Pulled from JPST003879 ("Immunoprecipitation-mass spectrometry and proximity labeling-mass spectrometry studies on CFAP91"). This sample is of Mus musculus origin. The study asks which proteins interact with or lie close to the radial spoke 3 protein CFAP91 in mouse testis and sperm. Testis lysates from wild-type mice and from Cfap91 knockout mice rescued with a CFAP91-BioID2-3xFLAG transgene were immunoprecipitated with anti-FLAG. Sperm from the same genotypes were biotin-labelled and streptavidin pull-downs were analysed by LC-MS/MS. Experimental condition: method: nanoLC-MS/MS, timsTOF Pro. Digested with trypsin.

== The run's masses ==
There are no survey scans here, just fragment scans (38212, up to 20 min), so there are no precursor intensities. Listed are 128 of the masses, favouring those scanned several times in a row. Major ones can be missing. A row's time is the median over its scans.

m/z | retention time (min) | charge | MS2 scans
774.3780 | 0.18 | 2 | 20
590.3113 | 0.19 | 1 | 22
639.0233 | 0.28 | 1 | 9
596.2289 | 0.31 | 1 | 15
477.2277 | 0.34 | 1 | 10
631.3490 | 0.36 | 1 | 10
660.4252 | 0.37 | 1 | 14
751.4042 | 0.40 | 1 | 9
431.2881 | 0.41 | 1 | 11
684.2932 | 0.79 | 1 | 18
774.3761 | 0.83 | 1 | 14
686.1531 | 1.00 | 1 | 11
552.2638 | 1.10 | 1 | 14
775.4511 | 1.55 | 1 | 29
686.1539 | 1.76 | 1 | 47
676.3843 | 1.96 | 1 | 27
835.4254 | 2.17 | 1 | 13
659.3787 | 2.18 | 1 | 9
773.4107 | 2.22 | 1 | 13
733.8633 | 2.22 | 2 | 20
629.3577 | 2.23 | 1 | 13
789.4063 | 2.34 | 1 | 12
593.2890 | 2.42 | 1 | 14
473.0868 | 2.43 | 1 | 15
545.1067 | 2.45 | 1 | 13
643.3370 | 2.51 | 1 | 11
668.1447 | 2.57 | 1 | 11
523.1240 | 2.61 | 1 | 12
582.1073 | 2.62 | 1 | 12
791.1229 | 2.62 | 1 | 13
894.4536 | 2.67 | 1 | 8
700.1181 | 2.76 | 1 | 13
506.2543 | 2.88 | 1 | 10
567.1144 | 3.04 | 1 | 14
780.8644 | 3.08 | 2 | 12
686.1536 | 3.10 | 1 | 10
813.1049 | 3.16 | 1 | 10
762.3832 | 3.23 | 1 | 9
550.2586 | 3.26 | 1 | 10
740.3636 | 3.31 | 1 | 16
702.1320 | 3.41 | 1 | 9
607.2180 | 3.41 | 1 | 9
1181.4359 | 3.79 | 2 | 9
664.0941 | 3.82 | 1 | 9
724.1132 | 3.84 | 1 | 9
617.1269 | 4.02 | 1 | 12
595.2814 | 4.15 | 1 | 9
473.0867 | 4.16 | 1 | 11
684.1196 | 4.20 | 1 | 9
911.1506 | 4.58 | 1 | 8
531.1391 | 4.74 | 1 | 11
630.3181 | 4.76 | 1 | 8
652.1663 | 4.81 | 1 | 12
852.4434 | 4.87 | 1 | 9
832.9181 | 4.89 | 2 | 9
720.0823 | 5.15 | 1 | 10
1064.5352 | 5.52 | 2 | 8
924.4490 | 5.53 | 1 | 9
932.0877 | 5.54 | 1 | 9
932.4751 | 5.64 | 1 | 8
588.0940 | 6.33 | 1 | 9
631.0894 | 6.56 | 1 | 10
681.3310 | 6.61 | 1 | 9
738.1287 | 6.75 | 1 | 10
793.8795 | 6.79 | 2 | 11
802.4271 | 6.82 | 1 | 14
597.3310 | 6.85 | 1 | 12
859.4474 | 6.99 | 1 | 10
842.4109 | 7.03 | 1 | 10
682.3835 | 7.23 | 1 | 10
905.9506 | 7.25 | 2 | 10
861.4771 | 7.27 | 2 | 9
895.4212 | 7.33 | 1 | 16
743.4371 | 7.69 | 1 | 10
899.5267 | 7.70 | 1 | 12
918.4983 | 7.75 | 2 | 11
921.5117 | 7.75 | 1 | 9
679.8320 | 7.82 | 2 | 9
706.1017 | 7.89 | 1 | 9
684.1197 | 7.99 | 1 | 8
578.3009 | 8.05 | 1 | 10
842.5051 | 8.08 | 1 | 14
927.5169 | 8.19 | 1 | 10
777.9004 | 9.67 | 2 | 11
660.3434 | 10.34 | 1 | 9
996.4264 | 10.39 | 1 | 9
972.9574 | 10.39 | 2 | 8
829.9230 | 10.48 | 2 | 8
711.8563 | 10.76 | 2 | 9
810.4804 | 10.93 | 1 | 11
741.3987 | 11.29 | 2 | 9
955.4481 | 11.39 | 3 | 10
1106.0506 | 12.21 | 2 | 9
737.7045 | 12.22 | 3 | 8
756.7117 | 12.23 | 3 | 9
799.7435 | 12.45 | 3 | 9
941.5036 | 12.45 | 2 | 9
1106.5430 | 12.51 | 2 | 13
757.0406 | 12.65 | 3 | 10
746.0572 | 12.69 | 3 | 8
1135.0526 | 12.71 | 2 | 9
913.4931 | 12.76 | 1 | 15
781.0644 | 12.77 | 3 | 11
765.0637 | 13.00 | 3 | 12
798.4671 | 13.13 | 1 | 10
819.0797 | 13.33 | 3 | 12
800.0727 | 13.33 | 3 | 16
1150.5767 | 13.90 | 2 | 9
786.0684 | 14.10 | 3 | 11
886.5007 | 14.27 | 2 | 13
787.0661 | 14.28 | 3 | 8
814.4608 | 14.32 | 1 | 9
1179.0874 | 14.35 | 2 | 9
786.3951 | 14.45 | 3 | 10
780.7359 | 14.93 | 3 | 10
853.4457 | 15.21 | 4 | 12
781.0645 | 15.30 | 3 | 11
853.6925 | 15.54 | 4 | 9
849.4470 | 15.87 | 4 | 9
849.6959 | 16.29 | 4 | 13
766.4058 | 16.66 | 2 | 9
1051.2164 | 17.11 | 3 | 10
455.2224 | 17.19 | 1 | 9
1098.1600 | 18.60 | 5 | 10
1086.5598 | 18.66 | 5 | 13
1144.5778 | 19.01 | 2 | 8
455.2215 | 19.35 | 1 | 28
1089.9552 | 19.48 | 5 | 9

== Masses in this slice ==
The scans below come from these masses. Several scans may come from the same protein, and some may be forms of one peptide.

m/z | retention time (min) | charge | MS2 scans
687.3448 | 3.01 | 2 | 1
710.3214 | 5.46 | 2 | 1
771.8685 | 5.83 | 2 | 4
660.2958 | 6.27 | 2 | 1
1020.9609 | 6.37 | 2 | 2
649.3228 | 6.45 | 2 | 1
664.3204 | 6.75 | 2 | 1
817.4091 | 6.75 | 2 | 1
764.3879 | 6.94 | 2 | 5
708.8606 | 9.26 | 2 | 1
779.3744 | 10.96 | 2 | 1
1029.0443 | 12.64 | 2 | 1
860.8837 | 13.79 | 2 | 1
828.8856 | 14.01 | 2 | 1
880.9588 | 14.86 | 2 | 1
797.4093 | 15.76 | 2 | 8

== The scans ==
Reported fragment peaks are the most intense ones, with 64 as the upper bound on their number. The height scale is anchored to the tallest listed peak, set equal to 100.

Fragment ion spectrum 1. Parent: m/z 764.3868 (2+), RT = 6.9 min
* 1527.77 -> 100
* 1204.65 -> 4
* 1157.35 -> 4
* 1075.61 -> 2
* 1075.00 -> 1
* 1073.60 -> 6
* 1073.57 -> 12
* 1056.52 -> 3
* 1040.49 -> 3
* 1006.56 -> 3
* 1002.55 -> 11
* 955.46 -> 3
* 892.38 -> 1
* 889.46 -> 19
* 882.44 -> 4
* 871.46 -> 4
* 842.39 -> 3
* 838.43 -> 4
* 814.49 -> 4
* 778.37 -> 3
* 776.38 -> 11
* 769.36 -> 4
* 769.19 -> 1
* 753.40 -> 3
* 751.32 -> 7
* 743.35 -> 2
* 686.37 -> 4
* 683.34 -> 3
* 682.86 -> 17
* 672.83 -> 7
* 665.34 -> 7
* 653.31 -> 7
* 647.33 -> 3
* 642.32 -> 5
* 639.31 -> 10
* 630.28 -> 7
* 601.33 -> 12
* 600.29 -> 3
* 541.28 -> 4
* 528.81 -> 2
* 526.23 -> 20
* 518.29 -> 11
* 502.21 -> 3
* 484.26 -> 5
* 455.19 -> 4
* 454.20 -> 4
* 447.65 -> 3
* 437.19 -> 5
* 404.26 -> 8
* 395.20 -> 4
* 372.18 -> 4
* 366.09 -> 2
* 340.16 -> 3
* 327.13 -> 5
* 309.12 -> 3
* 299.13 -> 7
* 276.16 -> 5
Matches:
* YYQAILEENKEK | 99%
Annotated peaks:
y3: 404.26
y4: 518.29
y5: 647.33
y6: 776.38
y7: 889.46
y8: 1002.55
y9: 1073.57
y10(2+): 601.33
y11(2+): 682.86
b3: 455.19
b4: 526.23
b5: 639.31
y7-18: 871.46
b3-18: 437.19
a2: 299.13
p: 1527.77

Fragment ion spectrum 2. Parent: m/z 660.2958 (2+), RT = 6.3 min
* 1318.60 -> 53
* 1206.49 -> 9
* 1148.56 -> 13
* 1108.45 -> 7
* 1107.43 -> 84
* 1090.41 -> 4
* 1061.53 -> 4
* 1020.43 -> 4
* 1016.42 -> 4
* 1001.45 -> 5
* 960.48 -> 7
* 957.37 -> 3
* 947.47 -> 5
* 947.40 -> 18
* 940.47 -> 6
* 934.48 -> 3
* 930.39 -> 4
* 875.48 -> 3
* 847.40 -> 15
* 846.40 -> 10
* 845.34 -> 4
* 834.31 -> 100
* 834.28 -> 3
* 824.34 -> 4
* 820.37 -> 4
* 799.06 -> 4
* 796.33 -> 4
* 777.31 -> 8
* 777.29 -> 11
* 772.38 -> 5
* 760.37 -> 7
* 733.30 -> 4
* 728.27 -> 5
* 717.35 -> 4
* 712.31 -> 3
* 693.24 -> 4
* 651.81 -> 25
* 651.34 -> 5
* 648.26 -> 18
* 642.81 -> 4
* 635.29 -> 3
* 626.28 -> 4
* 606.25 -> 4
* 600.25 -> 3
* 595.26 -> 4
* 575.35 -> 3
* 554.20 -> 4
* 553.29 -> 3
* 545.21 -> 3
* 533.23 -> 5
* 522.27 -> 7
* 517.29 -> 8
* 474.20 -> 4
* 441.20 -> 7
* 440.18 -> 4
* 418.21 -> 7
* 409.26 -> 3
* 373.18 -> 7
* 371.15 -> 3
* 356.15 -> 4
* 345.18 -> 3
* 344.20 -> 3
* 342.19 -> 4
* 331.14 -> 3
Matches:
* IVC[Carbamidomethyl]LGEDDQDR | 99%
Annotated peaks:
y3: 418.21
y4: 533.23
y5: 648.26
y6: 777.31
y7: 834.31
y8: 947.40
y8(2+): 474.20
y9: 1107.43
y10: 1206.49
b3: 373.18
y8-17: 930.39
y9-17: 1090.41
y9-18(2+): 545.21

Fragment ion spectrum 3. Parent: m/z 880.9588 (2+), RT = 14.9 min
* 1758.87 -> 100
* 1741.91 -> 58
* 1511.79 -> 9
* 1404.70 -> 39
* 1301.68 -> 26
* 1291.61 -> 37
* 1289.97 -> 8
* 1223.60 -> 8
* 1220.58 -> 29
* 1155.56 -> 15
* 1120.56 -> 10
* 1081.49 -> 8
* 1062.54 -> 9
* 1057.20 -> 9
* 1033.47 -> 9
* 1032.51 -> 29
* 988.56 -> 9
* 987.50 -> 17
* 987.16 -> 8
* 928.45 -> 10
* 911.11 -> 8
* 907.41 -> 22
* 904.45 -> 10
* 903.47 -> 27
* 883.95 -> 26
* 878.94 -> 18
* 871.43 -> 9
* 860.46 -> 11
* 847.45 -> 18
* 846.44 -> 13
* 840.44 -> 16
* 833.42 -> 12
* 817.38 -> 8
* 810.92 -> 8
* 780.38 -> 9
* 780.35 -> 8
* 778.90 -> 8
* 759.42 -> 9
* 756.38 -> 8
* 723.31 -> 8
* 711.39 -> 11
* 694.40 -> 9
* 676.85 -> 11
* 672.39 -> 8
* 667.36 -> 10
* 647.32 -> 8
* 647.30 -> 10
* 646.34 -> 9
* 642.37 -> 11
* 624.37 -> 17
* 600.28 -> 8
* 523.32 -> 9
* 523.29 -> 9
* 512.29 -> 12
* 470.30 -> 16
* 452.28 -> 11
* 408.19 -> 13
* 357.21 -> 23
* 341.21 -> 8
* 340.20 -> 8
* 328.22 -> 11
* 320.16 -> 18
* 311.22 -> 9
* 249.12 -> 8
Matches:
* AATIIATSEGSLWGLDR | 99%
Annotated peaks:
y5: 646.34
y6: 759.42
y7: 846.44
y8: 903.47
y9: 1032.51
y11: 1220.58
y12: 1291.61
y13: 1404.70
b4: 357.21
b5: 470.30
b7: 642.37
b13: 1301.68
b5-18: 452.28
b6-18: 523.32
b7-18: 624.37
b8-18: 711.39
b9-18: 840.44

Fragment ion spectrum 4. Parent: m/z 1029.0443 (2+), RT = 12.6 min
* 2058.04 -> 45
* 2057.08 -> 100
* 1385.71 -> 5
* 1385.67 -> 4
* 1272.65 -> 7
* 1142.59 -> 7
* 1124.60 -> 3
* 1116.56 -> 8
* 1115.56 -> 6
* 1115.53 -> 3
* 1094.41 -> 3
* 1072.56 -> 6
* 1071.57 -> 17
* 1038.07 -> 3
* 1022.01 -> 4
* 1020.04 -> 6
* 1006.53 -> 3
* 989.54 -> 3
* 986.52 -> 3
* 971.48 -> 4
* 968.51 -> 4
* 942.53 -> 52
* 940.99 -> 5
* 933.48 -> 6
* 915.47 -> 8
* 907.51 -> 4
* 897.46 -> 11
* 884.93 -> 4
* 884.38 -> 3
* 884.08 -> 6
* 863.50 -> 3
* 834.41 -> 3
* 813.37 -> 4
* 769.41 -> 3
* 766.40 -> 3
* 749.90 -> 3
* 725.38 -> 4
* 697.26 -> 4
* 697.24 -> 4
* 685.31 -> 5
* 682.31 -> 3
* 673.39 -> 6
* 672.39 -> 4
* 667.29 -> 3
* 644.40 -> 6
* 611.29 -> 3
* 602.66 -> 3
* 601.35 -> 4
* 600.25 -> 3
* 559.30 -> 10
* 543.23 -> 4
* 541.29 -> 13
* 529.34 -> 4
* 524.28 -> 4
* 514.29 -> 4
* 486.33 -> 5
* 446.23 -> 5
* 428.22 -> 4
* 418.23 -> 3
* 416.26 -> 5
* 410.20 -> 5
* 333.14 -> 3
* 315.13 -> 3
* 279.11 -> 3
Matches:
* ASSSILINEAEPTTNIQIR | 99%
Annotated peaks:
y3: 416.26
y4: 529.34
y8: 942.53
y9: 1071.57
y12: 1385.71
y13(2+): 749.90
b4: 333.14
b5: 446.23
b6: 559.30
b7: 672.39
b9: 915.47
b10: 986.52
b11: 1115.56
y10-18: 1124.60
y17-18(2+): 940.99
b4-18: 315.13
b5-18: 428.22
b6-18: 541.29
b8-17: 769.41
b9-18: 897.46
b10-18: 968.51
a5: 418.23
a7: 644.40
p-18(2+): 1020.04
p: 2057.08

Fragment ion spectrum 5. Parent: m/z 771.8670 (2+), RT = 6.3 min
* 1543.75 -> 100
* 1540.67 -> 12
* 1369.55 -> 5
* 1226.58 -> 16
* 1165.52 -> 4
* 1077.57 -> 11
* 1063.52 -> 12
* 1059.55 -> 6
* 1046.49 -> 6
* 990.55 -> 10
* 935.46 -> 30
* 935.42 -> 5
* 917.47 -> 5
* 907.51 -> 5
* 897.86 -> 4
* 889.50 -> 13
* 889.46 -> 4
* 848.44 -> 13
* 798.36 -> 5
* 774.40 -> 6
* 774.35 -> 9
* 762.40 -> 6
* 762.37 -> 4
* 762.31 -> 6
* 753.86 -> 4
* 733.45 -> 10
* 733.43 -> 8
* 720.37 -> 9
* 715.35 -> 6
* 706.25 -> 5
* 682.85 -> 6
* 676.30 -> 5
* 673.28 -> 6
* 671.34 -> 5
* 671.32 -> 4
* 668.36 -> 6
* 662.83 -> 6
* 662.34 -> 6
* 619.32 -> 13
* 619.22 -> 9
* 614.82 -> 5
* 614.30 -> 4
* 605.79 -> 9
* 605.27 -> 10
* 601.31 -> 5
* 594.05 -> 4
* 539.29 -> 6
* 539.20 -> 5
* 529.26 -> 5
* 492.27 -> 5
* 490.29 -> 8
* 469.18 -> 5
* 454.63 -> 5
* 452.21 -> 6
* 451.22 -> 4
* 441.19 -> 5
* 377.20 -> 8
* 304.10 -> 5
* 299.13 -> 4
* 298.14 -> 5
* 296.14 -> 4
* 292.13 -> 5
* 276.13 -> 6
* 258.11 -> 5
Matches:
* ESVYQSQTEIETK isolated at M+1 | 99%
Annotated peaks:
y3: 377.20
y4: 490.29
y5: 619.32
y6: 720.37
y7: 848.44
y8: 935.46
y9: 1063.52
y10: 1226.58
b10: 1165.52
y5-18: 601.31
y8-18: 917.47
y9-17: 1046.49
b3-18: 298.14
b6-18: 676.30
p-18(2+): 762.37

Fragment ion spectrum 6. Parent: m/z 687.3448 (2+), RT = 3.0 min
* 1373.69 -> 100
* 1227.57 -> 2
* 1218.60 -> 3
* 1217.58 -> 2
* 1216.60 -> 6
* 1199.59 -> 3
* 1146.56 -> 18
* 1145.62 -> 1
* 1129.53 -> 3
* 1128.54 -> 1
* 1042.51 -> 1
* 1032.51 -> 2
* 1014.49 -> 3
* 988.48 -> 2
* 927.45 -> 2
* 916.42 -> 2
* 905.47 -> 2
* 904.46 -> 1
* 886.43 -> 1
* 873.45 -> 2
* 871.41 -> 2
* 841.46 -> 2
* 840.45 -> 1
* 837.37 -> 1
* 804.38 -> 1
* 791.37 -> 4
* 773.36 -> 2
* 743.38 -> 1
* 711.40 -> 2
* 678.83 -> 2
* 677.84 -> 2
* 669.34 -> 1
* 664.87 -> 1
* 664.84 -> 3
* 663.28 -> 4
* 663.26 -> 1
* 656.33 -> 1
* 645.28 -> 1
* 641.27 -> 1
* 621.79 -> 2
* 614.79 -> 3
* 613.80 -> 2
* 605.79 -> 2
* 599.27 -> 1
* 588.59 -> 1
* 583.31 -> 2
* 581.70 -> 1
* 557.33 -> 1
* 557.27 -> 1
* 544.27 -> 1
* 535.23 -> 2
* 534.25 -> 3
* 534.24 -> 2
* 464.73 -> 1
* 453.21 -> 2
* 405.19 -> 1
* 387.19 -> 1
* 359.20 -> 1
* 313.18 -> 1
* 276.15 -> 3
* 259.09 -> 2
Matches:
* [Carbamidomethyl]-VANQIKEEEEK | 85%
Annotated peaks:
y2: 276.15
y3: 405.19
y4: 534.24
y5: 663.28
y6: 791.37
y7: 904.46
y8: 1032.51
y9: 1146.56
y10: 1217.58
b5: 583.31
b6: 711.40
b7: 840.45
b10: 1227.57
y3-18: 387.19
y5-18: 645.28
y6-18: 773.36
y7-18: 886.43
y8-18: 1014.49
y9-18: 1128.54
y9-17: 1129.53
y10-18: 1199.59
b4-17: 453.21
p-17(2+): 678.83

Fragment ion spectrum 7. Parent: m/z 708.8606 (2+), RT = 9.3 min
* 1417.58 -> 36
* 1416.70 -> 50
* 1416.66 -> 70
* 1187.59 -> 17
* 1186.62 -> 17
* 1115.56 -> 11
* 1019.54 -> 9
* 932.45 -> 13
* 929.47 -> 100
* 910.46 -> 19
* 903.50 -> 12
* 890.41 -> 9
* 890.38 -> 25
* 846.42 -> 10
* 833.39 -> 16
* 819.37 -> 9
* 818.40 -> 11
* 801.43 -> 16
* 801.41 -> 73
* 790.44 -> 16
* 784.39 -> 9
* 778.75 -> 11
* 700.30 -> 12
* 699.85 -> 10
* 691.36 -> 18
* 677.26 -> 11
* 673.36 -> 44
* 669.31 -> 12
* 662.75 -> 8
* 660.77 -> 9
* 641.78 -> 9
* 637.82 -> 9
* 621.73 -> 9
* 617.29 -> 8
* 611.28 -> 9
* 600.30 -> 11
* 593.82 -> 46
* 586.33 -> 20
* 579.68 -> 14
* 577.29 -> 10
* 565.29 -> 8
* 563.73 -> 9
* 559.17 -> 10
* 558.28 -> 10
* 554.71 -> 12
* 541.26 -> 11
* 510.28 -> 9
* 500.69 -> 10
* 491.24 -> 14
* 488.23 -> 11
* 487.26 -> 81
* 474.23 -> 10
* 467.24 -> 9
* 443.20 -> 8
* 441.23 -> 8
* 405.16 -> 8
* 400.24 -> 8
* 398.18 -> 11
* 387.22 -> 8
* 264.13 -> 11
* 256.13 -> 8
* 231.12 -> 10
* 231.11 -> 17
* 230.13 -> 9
Matches:
* VMAWQQSVPSGAR | 90%
Annotated peaks:
y5: 487.26
y6: 586.33
y7: 673.36
y8: 801.43
y9: 929.47
y10: 1115.56
y10(2+): 558.28
b2: 231.12
b4: 488.23
y8-17: 784.39
p-18(2+): 699.85
p: 1416.70

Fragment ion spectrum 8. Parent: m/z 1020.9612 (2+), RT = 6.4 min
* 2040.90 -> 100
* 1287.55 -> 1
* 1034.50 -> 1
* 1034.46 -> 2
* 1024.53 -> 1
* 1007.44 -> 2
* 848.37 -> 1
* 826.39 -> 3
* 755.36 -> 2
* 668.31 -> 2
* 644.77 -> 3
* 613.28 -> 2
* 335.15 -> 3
Matches:
* [Carbamidomethyl]-NEAIQAAHDSVAQEGQC[Carbamidomethyl]R | 35%
Annotated peaks:
y2: 335.15
y7: 848.37
y9: 1034.46
b5: 613.28
b7: 755.36
b9: 1007.44
y15-18(2+): 826.39
p: 2040.90

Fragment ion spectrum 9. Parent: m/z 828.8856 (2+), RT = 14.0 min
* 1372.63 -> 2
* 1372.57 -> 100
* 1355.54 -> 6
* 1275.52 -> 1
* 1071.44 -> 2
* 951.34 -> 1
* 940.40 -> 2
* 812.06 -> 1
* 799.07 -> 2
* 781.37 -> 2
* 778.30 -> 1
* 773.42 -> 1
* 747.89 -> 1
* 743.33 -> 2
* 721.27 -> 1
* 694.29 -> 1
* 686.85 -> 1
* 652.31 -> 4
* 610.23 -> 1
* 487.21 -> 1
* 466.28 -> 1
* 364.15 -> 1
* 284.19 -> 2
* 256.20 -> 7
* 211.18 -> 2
Matches: unknown

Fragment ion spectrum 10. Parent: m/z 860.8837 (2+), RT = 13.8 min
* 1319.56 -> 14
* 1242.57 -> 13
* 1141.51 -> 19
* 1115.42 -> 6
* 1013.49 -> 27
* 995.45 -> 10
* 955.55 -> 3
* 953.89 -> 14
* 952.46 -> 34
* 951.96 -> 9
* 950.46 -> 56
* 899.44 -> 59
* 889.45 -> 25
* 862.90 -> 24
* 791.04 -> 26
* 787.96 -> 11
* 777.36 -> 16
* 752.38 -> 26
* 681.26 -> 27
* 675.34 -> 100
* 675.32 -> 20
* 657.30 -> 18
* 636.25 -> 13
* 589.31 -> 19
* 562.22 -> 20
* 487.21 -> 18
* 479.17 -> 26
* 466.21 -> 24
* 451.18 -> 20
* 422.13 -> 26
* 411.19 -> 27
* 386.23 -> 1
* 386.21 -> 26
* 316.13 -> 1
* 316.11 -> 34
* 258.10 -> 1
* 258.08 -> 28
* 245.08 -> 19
Matches:
* ADEYTQNFYWDLR | 99%
Annotated peaks:
y4: 589.31
y5: 752.38
y6: 899.44
y7: 1013.49
y9: 1242.57
b3: 316.11
b4: 479.17
y3-17: 386.21
y7-18: 995.45
b5-18: 562.22
b9-17: 1115.42
a4: 451.18

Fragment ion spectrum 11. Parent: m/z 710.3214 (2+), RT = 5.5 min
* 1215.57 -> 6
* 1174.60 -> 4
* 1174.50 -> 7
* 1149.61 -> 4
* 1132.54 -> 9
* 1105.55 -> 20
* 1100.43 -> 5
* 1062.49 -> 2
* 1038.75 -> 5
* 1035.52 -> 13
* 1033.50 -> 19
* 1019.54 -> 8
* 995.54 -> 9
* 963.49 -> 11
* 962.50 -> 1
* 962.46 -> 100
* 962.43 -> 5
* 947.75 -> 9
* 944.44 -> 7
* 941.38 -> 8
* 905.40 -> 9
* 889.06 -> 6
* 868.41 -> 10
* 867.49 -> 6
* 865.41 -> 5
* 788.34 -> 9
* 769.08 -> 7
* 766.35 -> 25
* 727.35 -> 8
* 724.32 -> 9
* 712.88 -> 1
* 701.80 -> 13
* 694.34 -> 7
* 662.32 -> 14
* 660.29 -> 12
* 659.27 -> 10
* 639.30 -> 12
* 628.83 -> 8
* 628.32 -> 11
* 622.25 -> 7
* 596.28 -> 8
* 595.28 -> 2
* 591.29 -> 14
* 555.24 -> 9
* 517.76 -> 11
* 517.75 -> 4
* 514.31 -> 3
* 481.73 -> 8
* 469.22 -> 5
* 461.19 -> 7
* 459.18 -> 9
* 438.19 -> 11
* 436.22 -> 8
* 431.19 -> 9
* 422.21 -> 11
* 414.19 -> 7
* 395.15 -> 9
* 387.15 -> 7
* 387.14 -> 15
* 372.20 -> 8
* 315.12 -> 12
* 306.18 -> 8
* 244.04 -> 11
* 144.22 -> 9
Matches:
* ADEAAPVGNYEQR | 90%
Annotated peaks:
y4: 595.28
y6: 766.35
y7: 865.41
y8: 962.46
y8(2+): 481.73
y9: 1033.50
b4: 387.15
b6: 555.24
y8-18: 944.44
y11-18: 1215.57
b11-17: 1100.43
p-17(2+): 701.80
internal PVGNYE: 660.29

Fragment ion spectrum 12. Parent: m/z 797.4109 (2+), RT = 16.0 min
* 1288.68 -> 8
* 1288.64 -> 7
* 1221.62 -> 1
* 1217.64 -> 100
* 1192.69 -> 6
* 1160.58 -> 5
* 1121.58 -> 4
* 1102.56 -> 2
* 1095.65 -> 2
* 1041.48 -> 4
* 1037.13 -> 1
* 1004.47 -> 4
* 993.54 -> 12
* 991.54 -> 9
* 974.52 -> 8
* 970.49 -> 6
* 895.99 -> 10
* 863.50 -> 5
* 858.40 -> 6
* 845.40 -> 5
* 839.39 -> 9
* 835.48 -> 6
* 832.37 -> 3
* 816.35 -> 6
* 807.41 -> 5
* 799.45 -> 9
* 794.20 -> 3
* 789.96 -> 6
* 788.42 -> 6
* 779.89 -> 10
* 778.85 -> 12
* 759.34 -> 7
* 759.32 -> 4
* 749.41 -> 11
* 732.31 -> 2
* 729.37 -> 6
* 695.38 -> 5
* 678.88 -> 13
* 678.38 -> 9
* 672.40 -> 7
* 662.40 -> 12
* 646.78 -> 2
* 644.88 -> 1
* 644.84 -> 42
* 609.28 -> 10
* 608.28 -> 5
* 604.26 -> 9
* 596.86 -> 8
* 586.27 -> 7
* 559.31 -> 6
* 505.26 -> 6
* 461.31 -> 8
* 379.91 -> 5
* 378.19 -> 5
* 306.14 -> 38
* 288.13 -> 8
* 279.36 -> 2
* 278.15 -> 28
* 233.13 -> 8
Matches:
* [Carbamidomethyl]-TFAPEEISAMVLTK | 35%
Annotated peaks:
y6: 662.40
y7: 749.41
y9: 991.54
y11: 1217.64
y12: 1288.68
y12(2+): 644.84
b2: 306.14
b6: 732.31
b7: 845.40
y9-17: 974.52
y10-18: 1102.56
a2: 278.15
p-18(2+): 788.42

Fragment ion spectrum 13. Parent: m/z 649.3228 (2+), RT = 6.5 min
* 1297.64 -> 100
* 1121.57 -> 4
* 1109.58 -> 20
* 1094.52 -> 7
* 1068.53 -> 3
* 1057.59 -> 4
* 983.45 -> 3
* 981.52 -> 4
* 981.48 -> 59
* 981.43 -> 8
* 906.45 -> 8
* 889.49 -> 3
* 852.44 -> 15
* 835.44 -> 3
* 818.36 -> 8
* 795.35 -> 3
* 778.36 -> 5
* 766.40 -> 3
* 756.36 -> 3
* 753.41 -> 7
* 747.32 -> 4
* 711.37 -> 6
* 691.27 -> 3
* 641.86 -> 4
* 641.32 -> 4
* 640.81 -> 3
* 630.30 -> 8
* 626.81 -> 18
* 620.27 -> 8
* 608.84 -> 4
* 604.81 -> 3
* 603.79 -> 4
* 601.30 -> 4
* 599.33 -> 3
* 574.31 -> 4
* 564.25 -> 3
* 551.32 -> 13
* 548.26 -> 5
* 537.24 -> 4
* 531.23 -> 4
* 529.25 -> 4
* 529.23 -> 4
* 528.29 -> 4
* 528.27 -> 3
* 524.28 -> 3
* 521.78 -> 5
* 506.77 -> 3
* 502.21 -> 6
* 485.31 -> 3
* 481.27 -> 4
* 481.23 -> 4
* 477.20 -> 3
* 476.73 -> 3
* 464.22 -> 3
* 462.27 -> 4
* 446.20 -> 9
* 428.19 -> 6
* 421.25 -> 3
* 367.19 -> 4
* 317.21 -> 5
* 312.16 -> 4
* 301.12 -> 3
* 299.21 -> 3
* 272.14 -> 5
Matches:
* [Carbamidomethyl]-MKETAEAYLGK | 65%
* M[Carbamidomethyl]KETAEAYLGK | 20%
The site of the modification is ambiguous.
Annotated peaks (top candidate):
y3: 317.21
y5: 551.32
y8: 852.44
y9: 981.48
y10: 1109.58
b3: 446.20
b6: 747.32
b7: 818.36
b8: 981.43
b9: 1094.52
y3-18: 299.21
y4-18: 462.27
y7-18(2+): 367.19
b3-18: 428.19
b4-18: 529.25
p-17(2+): 640.81
p: 1297.64
p-17(2+) iso1: 641.32

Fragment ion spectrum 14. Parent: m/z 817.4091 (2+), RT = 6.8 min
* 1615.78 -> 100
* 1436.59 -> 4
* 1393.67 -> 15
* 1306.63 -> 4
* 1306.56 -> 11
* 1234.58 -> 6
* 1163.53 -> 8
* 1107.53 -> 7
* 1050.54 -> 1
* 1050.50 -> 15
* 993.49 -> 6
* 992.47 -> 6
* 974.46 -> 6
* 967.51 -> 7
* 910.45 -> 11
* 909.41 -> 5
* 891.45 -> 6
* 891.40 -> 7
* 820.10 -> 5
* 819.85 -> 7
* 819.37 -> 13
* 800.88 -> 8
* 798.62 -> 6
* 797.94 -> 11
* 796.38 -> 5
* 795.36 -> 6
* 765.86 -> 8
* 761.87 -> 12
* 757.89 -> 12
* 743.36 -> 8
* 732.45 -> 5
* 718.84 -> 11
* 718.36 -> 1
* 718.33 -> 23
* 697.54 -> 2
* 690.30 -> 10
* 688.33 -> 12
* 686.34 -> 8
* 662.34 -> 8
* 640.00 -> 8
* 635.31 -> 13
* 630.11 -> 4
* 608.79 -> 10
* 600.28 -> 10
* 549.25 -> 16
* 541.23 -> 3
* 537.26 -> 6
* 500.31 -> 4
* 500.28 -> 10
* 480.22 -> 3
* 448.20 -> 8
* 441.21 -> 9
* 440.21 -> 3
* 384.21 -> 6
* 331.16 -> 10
Matches:
* QLSAGANTSAALTEDGK | 90%
Annotated peaks:
y4: 448.20
y5: 549.25
y6: 662.34
y9: 891.45
y10: 992.47
y13: 1234.58
b8: 743.36
y10-18: 974.46
y13-18(2+): 608.79
y15-17(2+): 688.33
b5-17: 440.21

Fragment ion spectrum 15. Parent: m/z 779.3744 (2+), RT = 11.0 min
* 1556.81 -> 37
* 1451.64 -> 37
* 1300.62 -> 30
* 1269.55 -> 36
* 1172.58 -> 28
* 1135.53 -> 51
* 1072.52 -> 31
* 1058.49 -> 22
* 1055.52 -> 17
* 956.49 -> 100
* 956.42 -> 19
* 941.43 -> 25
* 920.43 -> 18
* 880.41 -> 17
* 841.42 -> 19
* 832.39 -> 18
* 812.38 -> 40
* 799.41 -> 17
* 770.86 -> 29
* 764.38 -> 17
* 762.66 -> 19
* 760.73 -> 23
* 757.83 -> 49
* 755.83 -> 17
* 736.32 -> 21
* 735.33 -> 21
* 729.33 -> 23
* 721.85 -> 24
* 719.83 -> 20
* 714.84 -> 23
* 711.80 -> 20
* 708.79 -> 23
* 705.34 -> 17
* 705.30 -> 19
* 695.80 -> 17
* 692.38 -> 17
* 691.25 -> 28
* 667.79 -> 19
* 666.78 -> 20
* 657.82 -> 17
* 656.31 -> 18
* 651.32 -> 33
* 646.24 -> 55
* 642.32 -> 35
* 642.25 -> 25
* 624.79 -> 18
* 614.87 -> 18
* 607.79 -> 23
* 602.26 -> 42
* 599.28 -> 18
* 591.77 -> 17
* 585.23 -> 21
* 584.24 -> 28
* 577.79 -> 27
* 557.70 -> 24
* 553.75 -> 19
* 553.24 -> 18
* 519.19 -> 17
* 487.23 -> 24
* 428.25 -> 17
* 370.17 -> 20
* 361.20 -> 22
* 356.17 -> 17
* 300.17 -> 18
Matches:
* WAQTDPQELQWR | 99%
Annotated peaks:
y2: 361.20
y7: 956.49
y9: 1172.58
y10: 1300.62
b4: 487.23
b5: 602.26
b8: 956.42
y6-18: 841.42
y9-18(2+): 577.79
y10-17(2+): 642.32
b5-18: 584.24
b5-17: 585.23
p-17(2+): 770.86

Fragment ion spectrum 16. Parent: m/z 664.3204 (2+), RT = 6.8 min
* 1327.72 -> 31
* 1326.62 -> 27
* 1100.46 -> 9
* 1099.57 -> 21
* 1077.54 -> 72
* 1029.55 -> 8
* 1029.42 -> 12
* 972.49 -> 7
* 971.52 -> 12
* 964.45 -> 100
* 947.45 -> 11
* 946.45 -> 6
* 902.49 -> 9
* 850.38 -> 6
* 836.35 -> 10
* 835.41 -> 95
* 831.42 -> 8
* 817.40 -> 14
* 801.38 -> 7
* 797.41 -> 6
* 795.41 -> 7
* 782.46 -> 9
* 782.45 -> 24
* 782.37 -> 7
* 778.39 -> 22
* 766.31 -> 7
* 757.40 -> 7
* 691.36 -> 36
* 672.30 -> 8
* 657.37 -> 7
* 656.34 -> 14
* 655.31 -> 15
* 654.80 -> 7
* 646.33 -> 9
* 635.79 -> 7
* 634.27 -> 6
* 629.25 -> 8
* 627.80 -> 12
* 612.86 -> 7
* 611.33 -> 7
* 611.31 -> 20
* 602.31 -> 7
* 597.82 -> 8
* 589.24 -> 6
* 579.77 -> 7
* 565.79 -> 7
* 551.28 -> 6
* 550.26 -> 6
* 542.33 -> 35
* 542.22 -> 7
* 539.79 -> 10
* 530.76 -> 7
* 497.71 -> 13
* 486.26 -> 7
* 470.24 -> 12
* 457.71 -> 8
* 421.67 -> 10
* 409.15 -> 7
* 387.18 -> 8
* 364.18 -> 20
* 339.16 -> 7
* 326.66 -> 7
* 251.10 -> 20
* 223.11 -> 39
Matches:
* SYLEGSSDTQLK | 90%
Annotated peaks:
y6: 691.36
y7: 778.39
y8: 835.41
y9: 964.45
y10: 1077.54
b2: 251.10
b3: 364.18
y8-18: 817.40
y9-18: 946.45
y10-17(2+): 530.76
a2: 223.11
p-18(2+): 655.31
internal LEGS: 387.18

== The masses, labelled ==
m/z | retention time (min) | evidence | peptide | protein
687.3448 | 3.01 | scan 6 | [Carbamidomethyl]-VANQIKEEEEK | Sec23ip
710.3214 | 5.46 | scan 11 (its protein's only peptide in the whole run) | ADEAAPVGNYEQR | Nphp1 (rests on one peptide)
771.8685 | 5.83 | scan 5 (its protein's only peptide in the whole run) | ESVYQSQTEIETK isolated at M+1 | Spag17 (rests on one peptide)
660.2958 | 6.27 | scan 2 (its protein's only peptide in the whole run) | IVC[Carbamidomethyl]LGEDDQDR | Kif9 (rests on one peptide)
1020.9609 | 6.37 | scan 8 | [Carbamidomethyl]-NEAIQAAHDSVAQEGQC[Carbamidomethyl]R (only a guess) | Uchl1, if the peptide is right
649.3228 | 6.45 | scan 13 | [Carbamidomethyl]-MKETAEAYLGK (site uncertain) | Hspa5
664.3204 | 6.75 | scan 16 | SYLEGSSDTQLK | Ddx20
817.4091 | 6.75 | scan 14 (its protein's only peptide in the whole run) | QLSAGANTSAALTEDGK | Rpgr (rests on one peptide)
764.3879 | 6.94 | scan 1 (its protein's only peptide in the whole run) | YYQAILEENKEK | Ttll12 (rests on one peptide)
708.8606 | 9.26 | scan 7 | VMAWQQSVPSGAR | Catip
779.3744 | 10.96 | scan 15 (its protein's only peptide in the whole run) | WAQTDPQELQWR | Prmt7 (rests on one peptide)
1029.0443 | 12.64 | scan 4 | ASSSILINEAEPTTNIQIR | Nsfl1c
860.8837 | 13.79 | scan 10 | ADEYTQNFYWDLR | Cyp11a1
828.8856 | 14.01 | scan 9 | unassigned | -
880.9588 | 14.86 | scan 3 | AATIIATSEGSLWGLDR | Prkar2a
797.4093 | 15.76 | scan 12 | [Carbamidomethyl]-TFAPEEISAMVLTK (only a guess) | Hspa5, if the peptide is right